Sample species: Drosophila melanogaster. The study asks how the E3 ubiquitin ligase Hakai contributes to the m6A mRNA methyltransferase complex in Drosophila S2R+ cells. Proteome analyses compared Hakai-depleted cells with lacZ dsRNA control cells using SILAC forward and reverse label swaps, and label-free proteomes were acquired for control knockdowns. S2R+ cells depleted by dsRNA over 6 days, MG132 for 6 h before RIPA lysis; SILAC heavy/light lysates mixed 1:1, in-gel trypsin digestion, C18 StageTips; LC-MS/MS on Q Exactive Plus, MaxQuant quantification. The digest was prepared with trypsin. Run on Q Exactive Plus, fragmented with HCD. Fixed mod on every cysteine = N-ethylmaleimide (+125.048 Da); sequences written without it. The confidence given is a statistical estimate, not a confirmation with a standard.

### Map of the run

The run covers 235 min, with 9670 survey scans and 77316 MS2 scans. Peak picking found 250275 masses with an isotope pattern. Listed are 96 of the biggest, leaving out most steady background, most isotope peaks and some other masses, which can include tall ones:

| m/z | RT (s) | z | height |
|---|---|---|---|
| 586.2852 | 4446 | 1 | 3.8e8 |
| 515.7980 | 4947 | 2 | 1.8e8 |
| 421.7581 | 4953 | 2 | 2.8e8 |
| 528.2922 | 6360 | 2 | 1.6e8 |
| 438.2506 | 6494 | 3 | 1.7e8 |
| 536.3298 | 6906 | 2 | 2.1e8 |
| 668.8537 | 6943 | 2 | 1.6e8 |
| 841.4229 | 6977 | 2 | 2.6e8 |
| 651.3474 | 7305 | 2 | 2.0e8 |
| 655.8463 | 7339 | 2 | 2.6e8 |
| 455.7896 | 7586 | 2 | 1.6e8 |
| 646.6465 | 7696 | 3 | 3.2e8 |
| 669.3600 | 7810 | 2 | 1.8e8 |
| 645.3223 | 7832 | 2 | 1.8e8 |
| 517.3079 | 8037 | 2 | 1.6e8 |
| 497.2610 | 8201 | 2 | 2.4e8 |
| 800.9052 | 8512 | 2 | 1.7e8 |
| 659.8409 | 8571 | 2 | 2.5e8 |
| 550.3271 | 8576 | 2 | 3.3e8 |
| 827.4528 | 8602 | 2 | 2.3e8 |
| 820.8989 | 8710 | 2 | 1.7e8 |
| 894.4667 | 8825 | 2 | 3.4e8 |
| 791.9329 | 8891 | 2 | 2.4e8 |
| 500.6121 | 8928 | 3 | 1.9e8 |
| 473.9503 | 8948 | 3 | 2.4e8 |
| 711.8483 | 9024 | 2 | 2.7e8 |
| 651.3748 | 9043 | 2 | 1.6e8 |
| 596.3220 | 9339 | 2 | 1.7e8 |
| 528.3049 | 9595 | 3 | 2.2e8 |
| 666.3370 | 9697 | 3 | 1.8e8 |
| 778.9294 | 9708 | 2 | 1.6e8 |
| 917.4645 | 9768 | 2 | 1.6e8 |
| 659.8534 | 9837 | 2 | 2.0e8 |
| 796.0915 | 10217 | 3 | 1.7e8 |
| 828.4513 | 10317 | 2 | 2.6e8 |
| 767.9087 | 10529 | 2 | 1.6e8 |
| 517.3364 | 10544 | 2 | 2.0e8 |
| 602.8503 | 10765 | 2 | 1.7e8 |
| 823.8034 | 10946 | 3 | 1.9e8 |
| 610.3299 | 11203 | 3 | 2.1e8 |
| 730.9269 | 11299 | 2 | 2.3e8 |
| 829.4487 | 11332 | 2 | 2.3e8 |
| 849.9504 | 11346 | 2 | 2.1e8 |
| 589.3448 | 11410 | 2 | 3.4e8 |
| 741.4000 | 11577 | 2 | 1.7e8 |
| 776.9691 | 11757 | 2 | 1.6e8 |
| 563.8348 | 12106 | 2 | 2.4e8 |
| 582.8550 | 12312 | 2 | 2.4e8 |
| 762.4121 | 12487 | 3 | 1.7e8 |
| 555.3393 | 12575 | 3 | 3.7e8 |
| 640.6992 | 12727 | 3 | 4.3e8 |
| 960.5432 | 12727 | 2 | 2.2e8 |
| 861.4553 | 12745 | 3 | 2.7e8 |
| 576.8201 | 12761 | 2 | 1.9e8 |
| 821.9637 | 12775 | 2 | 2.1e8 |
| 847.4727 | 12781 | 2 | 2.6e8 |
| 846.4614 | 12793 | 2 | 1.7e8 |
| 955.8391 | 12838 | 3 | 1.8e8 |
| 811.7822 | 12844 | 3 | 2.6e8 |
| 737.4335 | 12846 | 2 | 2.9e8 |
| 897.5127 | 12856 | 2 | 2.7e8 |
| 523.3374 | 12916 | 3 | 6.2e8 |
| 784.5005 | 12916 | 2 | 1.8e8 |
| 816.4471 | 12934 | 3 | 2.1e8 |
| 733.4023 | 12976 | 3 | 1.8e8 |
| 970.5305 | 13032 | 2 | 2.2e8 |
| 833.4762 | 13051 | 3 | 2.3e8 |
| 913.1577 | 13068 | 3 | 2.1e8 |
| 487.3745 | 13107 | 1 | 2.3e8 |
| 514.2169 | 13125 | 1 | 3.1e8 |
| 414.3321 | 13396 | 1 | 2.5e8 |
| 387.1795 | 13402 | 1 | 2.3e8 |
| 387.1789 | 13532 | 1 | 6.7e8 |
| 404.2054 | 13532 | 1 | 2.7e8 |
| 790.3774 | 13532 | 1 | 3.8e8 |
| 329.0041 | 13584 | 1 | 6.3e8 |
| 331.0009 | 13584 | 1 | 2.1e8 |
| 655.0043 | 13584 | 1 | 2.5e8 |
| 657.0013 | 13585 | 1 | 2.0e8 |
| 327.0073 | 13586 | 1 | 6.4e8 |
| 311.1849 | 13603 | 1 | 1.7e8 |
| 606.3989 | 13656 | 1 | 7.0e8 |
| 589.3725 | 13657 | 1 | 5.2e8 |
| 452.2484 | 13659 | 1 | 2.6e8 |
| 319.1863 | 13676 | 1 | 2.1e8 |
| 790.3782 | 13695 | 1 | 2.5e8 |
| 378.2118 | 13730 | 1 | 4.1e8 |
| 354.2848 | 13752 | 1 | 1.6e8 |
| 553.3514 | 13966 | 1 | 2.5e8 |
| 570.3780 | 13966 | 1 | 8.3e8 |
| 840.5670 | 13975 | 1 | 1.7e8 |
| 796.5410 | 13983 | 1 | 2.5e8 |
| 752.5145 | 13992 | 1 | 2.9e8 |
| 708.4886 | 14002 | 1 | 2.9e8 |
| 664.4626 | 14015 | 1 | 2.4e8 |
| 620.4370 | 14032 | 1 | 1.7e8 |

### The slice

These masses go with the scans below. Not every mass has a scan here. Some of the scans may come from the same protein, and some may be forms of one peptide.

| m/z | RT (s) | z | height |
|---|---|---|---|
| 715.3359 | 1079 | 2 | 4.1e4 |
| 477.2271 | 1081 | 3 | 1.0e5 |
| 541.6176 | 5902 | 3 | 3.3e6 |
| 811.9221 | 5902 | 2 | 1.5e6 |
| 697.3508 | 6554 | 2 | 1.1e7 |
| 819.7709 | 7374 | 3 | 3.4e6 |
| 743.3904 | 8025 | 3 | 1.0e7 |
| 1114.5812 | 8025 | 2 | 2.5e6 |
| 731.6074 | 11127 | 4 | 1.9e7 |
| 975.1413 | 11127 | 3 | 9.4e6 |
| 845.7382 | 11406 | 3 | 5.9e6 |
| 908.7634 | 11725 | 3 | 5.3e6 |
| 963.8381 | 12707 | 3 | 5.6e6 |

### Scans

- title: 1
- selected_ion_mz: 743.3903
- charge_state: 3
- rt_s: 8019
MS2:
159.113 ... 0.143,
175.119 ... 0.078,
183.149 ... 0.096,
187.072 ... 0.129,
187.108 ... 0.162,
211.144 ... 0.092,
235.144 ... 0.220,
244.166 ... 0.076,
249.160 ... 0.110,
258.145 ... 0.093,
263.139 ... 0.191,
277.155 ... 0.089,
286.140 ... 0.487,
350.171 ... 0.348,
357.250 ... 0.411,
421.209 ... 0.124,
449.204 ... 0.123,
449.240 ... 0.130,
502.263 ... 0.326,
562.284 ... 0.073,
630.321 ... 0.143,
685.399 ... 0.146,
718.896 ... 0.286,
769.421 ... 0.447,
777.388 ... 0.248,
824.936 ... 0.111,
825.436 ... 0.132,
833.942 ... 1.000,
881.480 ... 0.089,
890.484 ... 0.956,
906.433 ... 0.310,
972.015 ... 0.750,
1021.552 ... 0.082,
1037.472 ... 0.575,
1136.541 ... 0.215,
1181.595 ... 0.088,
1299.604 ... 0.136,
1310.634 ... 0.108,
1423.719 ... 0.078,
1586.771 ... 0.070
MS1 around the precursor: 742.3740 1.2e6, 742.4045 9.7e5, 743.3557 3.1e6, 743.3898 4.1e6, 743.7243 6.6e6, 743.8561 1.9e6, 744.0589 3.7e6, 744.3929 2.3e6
Assigned peaks:
y3	357.250
y13 2+	718.896
y14 2+	769.421
y15 2+	833.942
y16 2+	890.484
y17 2+	972.015
y18 2+	1021.552
b2	187.072
b3	286.140
b4	449.204
b5	562.284
y15-H2O 2+	824.936
y15-NH3 2+	825.436
y16-H2O 2+	881.480
a3	258.145
a4	421.209
int(PL-CO)	183.149
int(PL)	211.144
int(VY-CO)	235.144
int(YL-CO)	249.160
int(VY)	263.139
int(YL)	277.155
Candidate: ADVYLETGQELRAPEAQPLK, fairly confident, 90%
Probably mixed in: SVYVMEFQPTER (2+, m/z 743.35): y1 175.119, b2 187.108, b3 350.171, b4 449.240, y4 502.263, y5 630.321, y6 777.388, y7 906.433, y8 1037.472, y9 1136.541, y10 1299.604

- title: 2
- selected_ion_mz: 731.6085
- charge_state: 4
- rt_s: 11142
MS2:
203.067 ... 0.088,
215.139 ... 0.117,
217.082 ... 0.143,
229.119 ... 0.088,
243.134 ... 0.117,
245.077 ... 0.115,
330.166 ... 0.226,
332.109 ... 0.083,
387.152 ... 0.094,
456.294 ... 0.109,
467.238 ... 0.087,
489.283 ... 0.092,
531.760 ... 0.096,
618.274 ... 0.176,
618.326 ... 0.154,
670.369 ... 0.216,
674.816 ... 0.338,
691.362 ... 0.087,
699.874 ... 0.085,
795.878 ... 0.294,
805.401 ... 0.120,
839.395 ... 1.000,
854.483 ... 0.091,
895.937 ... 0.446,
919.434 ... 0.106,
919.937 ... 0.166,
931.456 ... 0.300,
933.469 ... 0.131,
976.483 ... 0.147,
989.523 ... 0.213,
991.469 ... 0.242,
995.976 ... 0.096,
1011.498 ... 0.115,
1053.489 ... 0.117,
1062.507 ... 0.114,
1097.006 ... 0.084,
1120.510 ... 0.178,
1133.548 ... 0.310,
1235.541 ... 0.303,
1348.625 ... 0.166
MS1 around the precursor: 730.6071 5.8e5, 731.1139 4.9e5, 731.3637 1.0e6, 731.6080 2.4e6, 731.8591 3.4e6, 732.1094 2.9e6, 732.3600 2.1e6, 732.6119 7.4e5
Assigned peaks:
y6	691.362
y7	805.401
y9	991.469
y10	1120.510
y11	1235.541
y11 2+	618.274
y12	1348.625
y12 2+	674.816
y14 2+	795.878
y15 2+	839.395
y16 2+	895.937
y17 2+	931.456
y18 2+	995.976
y19 2+	1053.489
y20 2+	1097.006
b4	489.283
b5	618.326
b8	933.469
b8 2+	467.238
b9	1062.507
b9 2+	531.760
b10	1133.548
int(SD)	203.067
int(EI-CO)	215.139
int(SE)	217.082
int(VE)	229.119
int(EI)	243.134
int(DE)	245.077
int(EIS)	330.166
int(SDE)	332.109
Candidate: FNKVEISDEALSELLDEGENSEEKAK, confident, 99%

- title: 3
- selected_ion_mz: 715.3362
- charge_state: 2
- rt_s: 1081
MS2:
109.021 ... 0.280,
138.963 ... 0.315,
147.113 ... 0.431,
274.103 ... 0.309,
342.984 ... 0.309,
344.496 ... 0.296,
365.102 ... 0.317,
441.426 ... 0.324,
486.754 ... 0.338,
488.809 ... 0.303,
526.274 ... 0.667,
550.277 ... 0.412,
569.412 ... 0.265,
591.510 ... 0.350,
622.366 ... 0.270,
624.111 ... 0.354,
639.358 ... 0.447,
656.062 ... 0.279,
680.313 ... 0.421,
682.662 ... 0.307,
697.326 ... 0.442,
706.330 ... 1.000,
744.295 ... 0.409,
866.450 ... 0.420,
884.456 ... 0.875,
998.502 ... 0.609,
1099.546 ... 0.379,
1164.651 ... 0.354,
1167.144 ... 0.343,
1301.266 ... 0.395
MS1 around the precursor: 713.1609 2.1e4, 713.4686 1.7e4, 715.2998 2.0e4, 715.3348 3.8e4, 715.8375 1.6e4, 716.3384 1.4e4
Assigned peaks:
y1	147.113
y5	526.274
y6	639.358
y9	884.456
y10	998.502
y11	1099.546
y11 2+	550.277
y9-H2O	866.450
precursor-H2O 2+	706.330
int(SGE)	274.103
Candidate: GSGETNGSTIANGHK, fairly confident, 90%

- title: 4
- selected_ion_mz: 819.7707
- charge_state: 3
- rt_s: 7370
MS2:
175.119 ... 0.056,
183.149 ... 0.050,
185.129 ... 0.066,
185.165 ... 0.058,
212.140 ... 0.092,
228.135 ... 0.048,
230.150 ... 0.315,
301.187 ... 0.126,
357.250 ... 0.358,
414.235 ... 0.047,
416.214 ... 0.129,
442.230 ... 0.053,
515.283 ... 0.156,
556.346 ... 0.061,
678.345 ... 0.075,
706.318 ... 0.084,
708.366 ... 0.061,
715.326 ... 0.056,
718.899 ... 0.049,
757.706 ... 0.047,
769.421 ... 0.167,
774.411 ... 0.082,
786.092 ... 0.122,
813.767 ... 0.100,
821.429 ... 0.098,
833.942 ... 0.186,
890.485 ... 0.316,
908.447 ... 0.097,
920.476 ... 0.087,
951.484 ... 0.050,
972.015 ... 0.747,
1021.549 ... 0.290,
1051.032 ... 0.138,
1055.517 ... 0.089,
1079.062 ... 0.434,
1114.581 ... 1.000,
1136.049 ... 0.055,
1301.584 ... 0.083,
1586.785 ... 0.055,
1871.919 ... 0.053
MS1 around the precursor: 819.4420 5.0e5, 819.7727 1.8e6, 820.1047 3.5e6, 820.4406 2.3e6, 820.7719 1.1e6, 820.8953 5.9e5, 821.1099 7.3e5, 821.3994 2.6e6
Against scan 1, the neutral mass is about 229.14 Da heavier. The peaks in common include that scan's y3, y13 2+, y14 2+, y15 2+, y16 2+, y17 2+ and y18 2+. Shifted by that mass: scan 1's b2 to 416.214 (b4 here), b3 to 515.283 (b5 here), b4 to 678.345 (b6 here).
Assigned peaks:
y3	357.250
y5	556.346
y13 2+	718.899
y14 2+	769.421
y15 2+	833.942
y16 2+	890.485
y17 2+	972.015
y18 2+	1021.549
y19 2+	1079.062
y20 2+	1114.581
y21 3+	786.092
b2	230.150
b3	301.187
b4	416.214
b5	515.283
b6	678.345
b8	920.476
b17 2+	951.484
b19 2+	1051.032
b2-H2O	212.140
b7-NH3	774.411
precursor-H2O 3+	813.767
int(KADV)	414.235
Candidate: TKADVYLETGQELRAPEAQPLK, fairly confident, 90%

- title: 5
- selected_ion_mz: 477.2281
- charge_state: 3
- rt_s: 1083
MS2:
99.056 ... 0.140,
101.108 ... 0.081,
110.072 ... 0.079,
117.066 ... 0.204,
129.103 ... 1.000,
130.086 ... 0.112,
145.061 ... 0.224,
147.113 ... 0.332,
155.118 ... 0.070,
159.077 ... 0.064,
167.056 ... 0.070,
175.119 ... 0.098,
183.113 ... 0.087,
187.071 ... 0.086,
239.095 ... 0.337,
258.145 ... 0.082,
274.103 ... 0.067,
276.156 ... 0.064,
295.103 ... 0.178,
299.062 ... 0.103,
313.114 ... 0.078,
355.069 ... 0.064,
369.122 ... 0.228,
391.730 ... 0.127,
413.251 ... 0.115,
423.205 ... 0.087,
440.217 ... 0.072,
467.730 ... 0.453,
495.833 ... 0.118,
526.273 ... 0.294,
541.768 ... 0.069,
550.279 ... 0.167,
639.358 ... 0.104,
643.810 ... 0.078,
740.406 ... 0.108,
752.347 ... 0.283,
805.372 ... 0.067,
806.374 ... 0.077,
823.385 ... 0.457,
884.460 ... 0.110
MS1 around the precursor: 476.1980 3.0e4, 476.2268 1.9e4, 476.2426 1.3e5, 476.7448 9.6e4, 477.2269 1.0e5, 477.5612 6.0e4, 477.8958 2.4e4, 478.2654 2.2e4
Same neutral mass as scan 3, in a different charge state and at about the same time. Shared peaks include scan 3's y1, y5, y6, y9 and y11 2+.
Assigned peaks:
y1	147.113
y5	526.273
y6	639.358
y7	740.406
y9	884.460
y11 2+	550.279
b2	145.061
y1-H2O	129.103
y1-NH3	130.086
y11-NH3 2+	541.768
b4-H2O	313.114
a2	117.066
int(SGE)	274.103
K immonium	101.108
H immonium	110.072
Candidate: GSGETNGSTIANGHK, confident, 99%

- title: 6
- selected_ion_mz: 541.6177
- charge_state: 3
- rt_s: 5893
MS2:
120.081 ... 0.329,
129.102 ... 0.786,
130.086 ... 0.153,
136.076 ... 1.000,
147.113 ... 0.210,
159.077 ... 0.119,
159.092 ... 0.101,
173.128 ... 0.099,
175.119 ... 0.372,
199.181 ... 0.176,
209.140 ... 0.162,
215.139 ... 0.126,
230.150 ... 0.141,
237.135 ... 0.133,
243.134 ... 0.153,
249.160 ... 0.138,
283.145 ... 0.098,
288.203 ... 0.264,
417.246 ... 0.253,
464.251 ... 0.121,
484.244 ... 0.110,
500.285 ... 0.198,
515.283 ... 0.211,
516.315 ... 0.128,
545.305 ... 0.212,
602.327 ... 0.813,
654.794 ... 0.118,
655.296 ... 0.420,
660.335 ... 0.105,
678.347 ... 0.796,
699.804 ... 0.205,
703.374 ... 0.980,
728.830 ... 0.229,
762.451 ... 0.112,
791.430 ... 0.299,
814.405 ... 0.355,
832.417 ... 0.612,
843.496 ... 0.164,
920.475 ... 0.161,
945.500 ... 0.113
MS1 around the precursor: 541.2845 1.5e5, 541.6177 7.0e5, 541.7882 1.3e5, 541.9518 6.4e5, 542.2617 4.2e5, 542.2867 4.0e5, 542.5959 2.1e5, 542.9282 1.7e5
Compared with scan 4, this peptide measures about 834.46 Da lighter. The peaks in common include scan 4's b2, b5, b6 and b8.
Assigned peaks:
y1	175.119
y2	288.203
y3	417.246
y4	545.305
y5	602.327
y6	703.374
y7	832.417
y8	945.500
b2	230.150
b5	515.283
b6	678.347
b7	791.430
b8	920.475
y7-H2O	814.405
y8-H2O 2+	464.251
b6-H2O	660.335
int(TG)	159.077
int(LE-CO)	215.139
int(LE)	243.134
Y immonium	136.076
Candidate: TKADVYLETGQELR, confident, 99%

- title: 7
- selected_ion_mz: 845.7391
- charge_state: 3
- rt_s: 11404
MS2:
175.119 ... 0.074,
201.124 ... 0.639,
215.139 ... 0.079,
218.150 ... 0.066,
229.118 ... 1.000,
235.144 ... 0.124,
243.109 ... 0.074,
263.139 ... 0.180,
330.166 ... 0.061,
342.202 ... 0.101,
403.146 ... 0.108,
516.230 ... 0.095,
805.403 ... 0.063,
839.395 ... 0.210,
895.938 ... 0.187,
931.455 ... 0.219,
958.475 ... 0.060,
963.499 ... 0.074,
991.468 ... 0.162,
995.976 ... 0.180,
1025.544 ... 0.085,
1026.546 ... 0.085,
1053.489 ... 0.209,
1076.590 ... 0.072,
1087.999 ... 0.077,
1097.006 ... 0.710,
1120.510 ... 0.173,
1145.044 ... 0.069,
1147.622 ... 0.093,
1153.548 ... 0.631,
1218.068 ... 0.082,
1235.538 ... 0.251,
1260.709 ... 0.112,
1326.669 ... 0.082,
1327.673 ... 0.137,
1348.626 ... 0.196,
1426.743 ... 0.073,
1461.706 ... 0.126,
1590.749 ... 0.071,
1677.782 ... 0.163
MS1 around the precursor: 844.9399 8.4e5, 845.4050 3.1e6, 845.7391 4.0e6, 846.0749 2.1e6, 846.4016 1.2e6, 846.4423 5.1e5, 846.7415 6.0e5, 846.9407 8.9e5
Assigned peaks:
y2	218.150
y7	805.403
y9	991.468
y10	1120.510
y11	1235.538
y12	1348.626
y13	1461.706
y14	1590.749
y15	1677.782
y15 2+	839.395
y16 2+	895.938
y17 2+	931.455
y18 2+	995.976
y19 2+	1053.489
y20 2+	1097.006
y21 2+	1153.548
y22 2+	1218.068
b2	229.118
b3	342.202
y20-H2O 2+	1087.999
y21-NH3 2+	1145.044
a2	201.124
int(EIS)	330.166
int(SDEA)	403.146
Candidate: VEISDEALSELLDEGENSEEKAK at M+1, confident, 99%

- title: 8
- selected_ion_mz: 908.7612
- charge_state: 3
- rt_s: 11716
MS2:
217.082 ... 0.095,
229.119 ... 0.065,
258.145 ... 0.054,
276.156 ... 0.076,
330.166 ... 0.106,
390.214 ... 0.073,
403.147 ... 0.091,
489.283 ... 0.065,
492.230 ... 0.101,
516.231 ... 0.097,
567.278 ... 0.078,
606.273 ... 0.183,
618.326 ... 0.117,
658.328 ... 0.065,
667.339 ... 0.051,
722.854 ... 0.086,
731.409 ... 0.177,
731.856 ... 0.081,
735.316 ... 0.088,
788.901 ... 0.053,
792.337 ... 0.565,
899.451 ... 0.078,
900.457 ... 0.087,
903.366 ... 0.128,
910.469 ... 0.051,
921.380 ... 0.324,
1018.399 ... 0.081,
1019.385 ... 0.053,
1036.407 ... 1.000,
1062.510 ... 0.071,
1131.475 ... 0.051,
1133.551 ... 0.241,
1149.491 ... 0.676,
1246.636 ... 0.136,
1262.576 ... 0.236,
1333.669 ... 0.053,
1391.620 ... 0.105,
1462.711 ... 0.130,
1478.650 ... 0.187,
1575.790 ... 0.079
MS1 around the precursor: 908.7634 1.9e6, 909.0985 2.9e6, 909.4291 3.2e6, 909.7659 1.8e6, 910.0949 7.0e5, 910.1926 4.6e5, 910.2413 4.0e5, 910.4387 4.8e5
Compared with scan 2, this peptide measures about 199.14 Da lighter. Recurring here: scan 2's b4, b5, b9 and b10. Shifted by that mass: scan 2's y6 to 492.230 (y4 here), y7 to 606.273 (y5 here), y9 to 792.337 (y7 here), y10 to 921.380 (y8 here), y11 to 1036.407 (y9 here).
Assigned peaks:
y2	276.156
y4	492.230
y5	606.273
y6	735.316
y7	792.337
y8	921.380
y9	1036.407
y10	1149.491
y11	1262.576
y12	1391.620
y13	1478.650
b3	390.214
b4	489.283
b5	618.326
b6	731.409
b9	1062.510
b10	1133.551
b10 2+	567.278
b11	1246.636
b12	1333.669
b12 2+	667.339
b13	1462.711
b13 2+	731.856
b14	1575.790
y2-H2O	258.145
y8-H2O	903.366
y9-H2O	1018.399
y9-NH3	1019.385
y10-H2O	1131.475
b12-H2O 2+	658.328
b13-H2O 2+	722.854
int(SE)	217.082
int(VE)	229.119
int(EIS)	330.166
int(SDEA)	403.147
Candidate: FNKVEISDEALSELLDEGENSEEK, confident, 99%

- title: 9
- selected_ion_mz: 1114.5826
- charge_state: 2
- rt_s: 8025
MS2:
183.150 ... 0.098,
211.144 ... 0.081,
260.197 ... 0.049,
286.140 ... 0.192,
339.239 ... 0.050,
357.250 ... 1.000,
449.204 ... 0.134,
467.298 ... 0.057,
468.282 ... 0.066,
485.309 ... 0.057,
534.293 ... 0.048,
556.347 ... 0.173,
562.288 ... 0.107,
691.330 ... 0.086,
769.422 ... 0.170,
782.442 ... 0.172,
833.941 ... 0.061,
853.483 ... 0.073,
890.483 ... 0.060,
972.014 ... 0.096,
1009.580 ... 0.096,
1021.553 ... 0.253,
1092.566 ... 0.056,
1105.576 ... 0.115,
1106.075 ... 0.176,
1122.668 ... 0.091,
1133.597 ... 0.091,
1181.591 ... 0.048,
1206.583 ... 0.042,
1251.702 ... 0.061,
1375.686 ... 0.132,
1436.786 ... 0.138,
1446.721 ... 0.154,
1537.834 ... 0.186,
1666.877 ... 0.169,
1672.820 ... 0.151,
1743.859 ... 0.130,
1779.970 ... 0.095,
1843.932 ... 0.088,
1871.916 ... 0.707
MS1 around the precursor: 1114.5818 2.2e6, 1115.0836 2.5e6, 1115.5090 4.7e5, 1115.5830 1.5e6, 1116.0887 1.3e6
The same neutral mass as scan 1, at another charge and at about the same time. The peaks in common include that scan's b4, b5, y3, y14 2+, y15 2+, y16 2+, y17 2+ and y18 2+.
Assigned peaks:
y2	260.197
y3	357.250
y4	485.309
y5	556.347
y7	782.442
y8	853.483
y9	1009.580
y10	1122.668
y11	1251.702
y13	1436.786
y14	1537.834
y14 2+	769.422
y15	1666.877
y15 2+	833.941
y16	1779.970
y16 2+	890.483
y17 2+	972.014
y18 2+	1021.553
b3	286.140
b4	449.204
b5	562.288
b6	691.330
b12	1375.686
b13	1446.721
b15	1672.820
b16	1743.859
b17	1871.916
y3-H2O	339.239
y4-H2O	467.298
y4-NH3	468.282
a5	534.293
precursor-H2O 2+	1105.576
precursor-NH3 2+	1106.075
int(PL-CO)	183.150
int(PL)	211.144
Candidate: ADVYLETGQELRAPEAQPLK, confident, 99%

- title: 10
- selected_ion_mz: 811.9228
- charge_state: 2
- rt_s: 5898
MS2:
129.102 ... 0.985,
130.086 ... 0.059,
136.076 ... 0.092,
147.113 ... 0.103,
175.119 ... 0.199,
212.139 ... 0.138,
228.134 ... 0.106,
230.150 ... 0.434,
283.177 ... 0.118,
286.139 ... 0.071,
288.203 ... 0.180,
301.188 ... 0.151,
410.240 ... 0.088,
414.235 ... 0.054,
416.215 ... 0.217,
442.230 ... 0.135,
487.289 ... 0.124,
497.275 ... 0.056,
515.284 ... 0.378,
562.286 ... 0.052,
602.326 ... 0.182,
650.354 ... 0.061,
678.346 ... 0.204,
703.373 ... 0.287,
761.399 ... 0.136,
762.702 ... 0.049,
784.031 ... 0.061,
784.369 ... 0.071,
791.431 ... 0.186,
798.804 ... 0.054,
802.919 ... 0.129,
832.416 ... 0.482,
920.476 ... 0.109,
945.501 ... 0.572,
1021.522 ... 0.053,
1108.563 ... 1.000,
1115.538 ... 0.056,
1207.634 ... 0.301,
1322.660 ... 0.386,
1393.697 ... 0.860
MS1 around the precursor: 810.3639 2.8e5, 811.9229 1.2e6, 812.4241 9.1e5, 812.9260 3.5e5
The same neutral mass as scan 6, in a different charge state and at about the same time. Recurring here: scan 6's b7, b8, y1, y2, y5, y6, y7 and y8.
Assigned peaks:
y1	175.119
y2	288.203
y5	602.326
y6	703.373
y7	832.416
y8	945.501
y9	1108.563
y10	1207.634
y11	1322.660
y12	1393.697
y13 2+	761.399
b2	230.150
b3	301.188
b4	416.215
b5	515.284
b6	678.346
b7	791.431
b8	920.476
b9	1021.522
b2-H2O	212.139
b3-H2O	283.177
b5-H2O	497.275
a5	487.289
a6	650.354
precursor-H2O 2+	802.919
int(ADV)	286.139
int(KADV)	414.235
Y immonium	136.076
Candidate: TKADVYLETGQELR, confident, 99%

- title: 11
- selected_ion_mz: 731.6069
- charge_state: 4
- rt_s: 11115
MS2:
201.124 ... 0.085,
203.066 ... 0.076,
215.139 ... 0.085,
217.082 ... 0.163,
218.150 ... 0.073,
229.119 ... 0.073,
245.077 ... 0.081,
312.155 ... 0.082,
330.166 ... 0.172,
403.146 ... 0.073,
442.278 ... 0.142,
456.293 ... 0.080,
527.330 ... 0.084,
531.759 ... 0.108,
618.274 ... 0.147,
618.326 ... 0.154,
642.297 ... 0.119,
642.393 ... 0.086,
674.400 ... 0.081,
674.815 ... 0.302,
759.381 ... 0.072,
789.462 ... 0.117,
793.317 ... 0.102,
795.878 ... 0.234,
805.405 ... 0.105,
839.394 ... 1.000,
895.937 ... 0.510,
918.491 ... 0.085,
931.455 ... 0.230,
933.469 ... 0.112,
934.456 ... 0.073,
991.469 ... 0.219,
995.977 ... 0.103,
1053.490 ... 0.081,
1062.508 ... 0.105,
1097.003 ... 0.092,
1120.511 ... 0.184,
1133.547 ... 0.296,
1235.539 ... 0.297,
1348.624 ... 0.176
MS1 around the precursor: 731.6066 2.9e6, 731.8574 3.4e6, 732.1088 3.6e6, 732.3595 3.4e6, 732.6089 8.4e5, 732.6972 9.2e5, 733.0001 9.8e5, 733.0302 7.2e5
The same precursor as scan 2 and at about the same time. The peaks in common include that scan's y12 2+, y14 2+, y15 2+, y16 2+, y17 2+, y18 2+, y19 2+ and y20 2+.
Assigned peaks:
y2	218.150
y7	805.405
y8	934.456
y8 3+	312.155
y9	991.469
y10	1120.511
y11	1235.539
y11 2+	618.274
y12	1348.624
y12 2+	674.815
y14 2+	795.878
y15 2+	839.394
y16 2+	895.937
y17 2+	931.455
y18 2+	995.977
y19 2+	1053.490
y20 2+	1097.003
b5	618.326
b8	933.469
b9	1062.508
b9 2+	531.759
b10	1133.547
y2-NH3	201.124
int(SD)	203.066
int(SE)	217.082
int(VE)	229.119
int(DE)	245.077
int(EIS)	330.166
int(SDEA)	403.146
Candidate: FNKVEISDEALSELLDEGENSEEKAK, confident, 99%

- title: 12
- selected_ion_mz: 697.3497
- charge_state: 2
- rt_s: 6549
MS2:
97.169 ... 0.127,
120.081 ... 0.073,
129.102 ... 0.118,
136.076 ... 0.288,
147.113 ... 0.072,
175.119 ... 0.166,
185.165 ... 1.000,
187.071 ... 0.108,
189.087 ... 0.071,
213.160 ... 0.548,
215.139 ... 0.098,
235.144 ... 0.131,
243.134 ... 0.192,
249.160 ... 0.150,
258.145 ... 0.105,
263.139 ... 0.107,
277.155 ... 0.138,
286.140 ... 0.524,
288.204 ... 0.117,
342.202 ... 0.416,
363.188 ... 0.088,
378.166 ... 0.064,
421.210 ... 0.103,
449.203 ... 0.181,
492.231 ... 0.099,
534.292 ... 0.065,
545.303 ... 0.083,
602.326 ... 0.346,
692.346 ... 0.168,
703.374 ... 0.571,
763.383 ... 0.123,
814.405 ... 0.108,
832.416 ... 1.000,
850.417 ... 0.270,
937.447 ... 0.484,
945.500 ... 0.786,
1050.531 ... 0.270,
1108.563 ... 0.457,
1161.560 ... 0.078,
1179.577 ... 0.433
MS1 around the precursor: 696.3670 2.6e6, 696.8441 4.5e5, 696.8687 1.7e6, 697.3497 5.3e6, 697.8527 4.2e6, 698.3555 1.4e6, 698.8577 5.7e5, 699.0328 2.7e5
Against scan 10, this peptide measures about 229.15 Da lighter. The peaks in common include scan 10's y1, y2, y5, y6, y7, y8 and y9. Moved by the same mass: scan 10's b4 to 187.071 (b2 here), b5 to 286.140 (b3 here), b6 to 449.203 (b4 here).
Assigned peaks:
y1	175.119
y2	288.204
y4	545.303
y5	602.326
y6	703.374
y7	832.416
y8	945.500
y9	1108.563
b2	187.071
b3	286.140
b4	449.203
y7-H2O	814.405
a3	258.145
a4	421.210
int(LE-CO)	215.139
int(VY-CO)	235.144
int(LE)	243.134
int(YL-CO)	249.160
int(VY)	263.139
int(YL)	277.155
int(DVY)	378.166
Y immonium	136.076
Candidate: ADVYLETGQELR, confident, 99%

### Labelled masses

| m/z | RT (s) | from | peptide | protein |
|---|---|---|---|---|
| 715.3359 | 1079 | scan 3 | GSGETNGSTIANGHK | Orct2 |
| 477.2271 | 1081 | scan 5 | GSGETNGSTIANGHK | Orct2 |
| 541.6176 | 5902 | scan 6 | TKADVYLETGQELR | Orct2 |
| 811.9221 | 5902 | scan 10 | TKADVYLETGQELR | Orct2 |
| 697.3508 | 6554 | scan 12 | ADVYLETGQELR | Orct2 |
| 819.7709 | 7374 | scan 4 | TKADVYLETGQELRAPEAQPLK | Orct2 |
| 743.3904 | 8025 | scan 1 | ADVYLETGQELRAPEAQPLK | Orct2 |
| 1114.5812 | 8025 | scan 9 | ADVYLETGQELRAPEAQPLK | Orct2 |
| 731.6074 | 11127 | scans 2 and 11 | FNKVEISDEALSELLDEGENSEEKAK | Orct2 |
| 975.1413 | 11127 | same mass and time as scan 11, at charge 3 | FNKVEISDEALSELLDEGENSEEKAK | Orct2 |
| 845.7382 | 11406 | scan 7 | VEISDEALSELLDEGENSEEKAK at M+1 | Orct2 |
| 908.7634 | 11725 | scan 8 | FNKVEISDEALSELLDEGENSEEK | Orct2 |
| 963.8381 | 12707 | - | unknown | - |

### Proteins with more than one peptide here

- Scans 1, 2, 3, 4, 5, 6, 7, 8, 9, 10, 11 and 12: 8 peptides of Organic cation transporter-like protein (Orct2, Q95R48). These scans cover residues 290-315 and 531-567 of its 567 residues.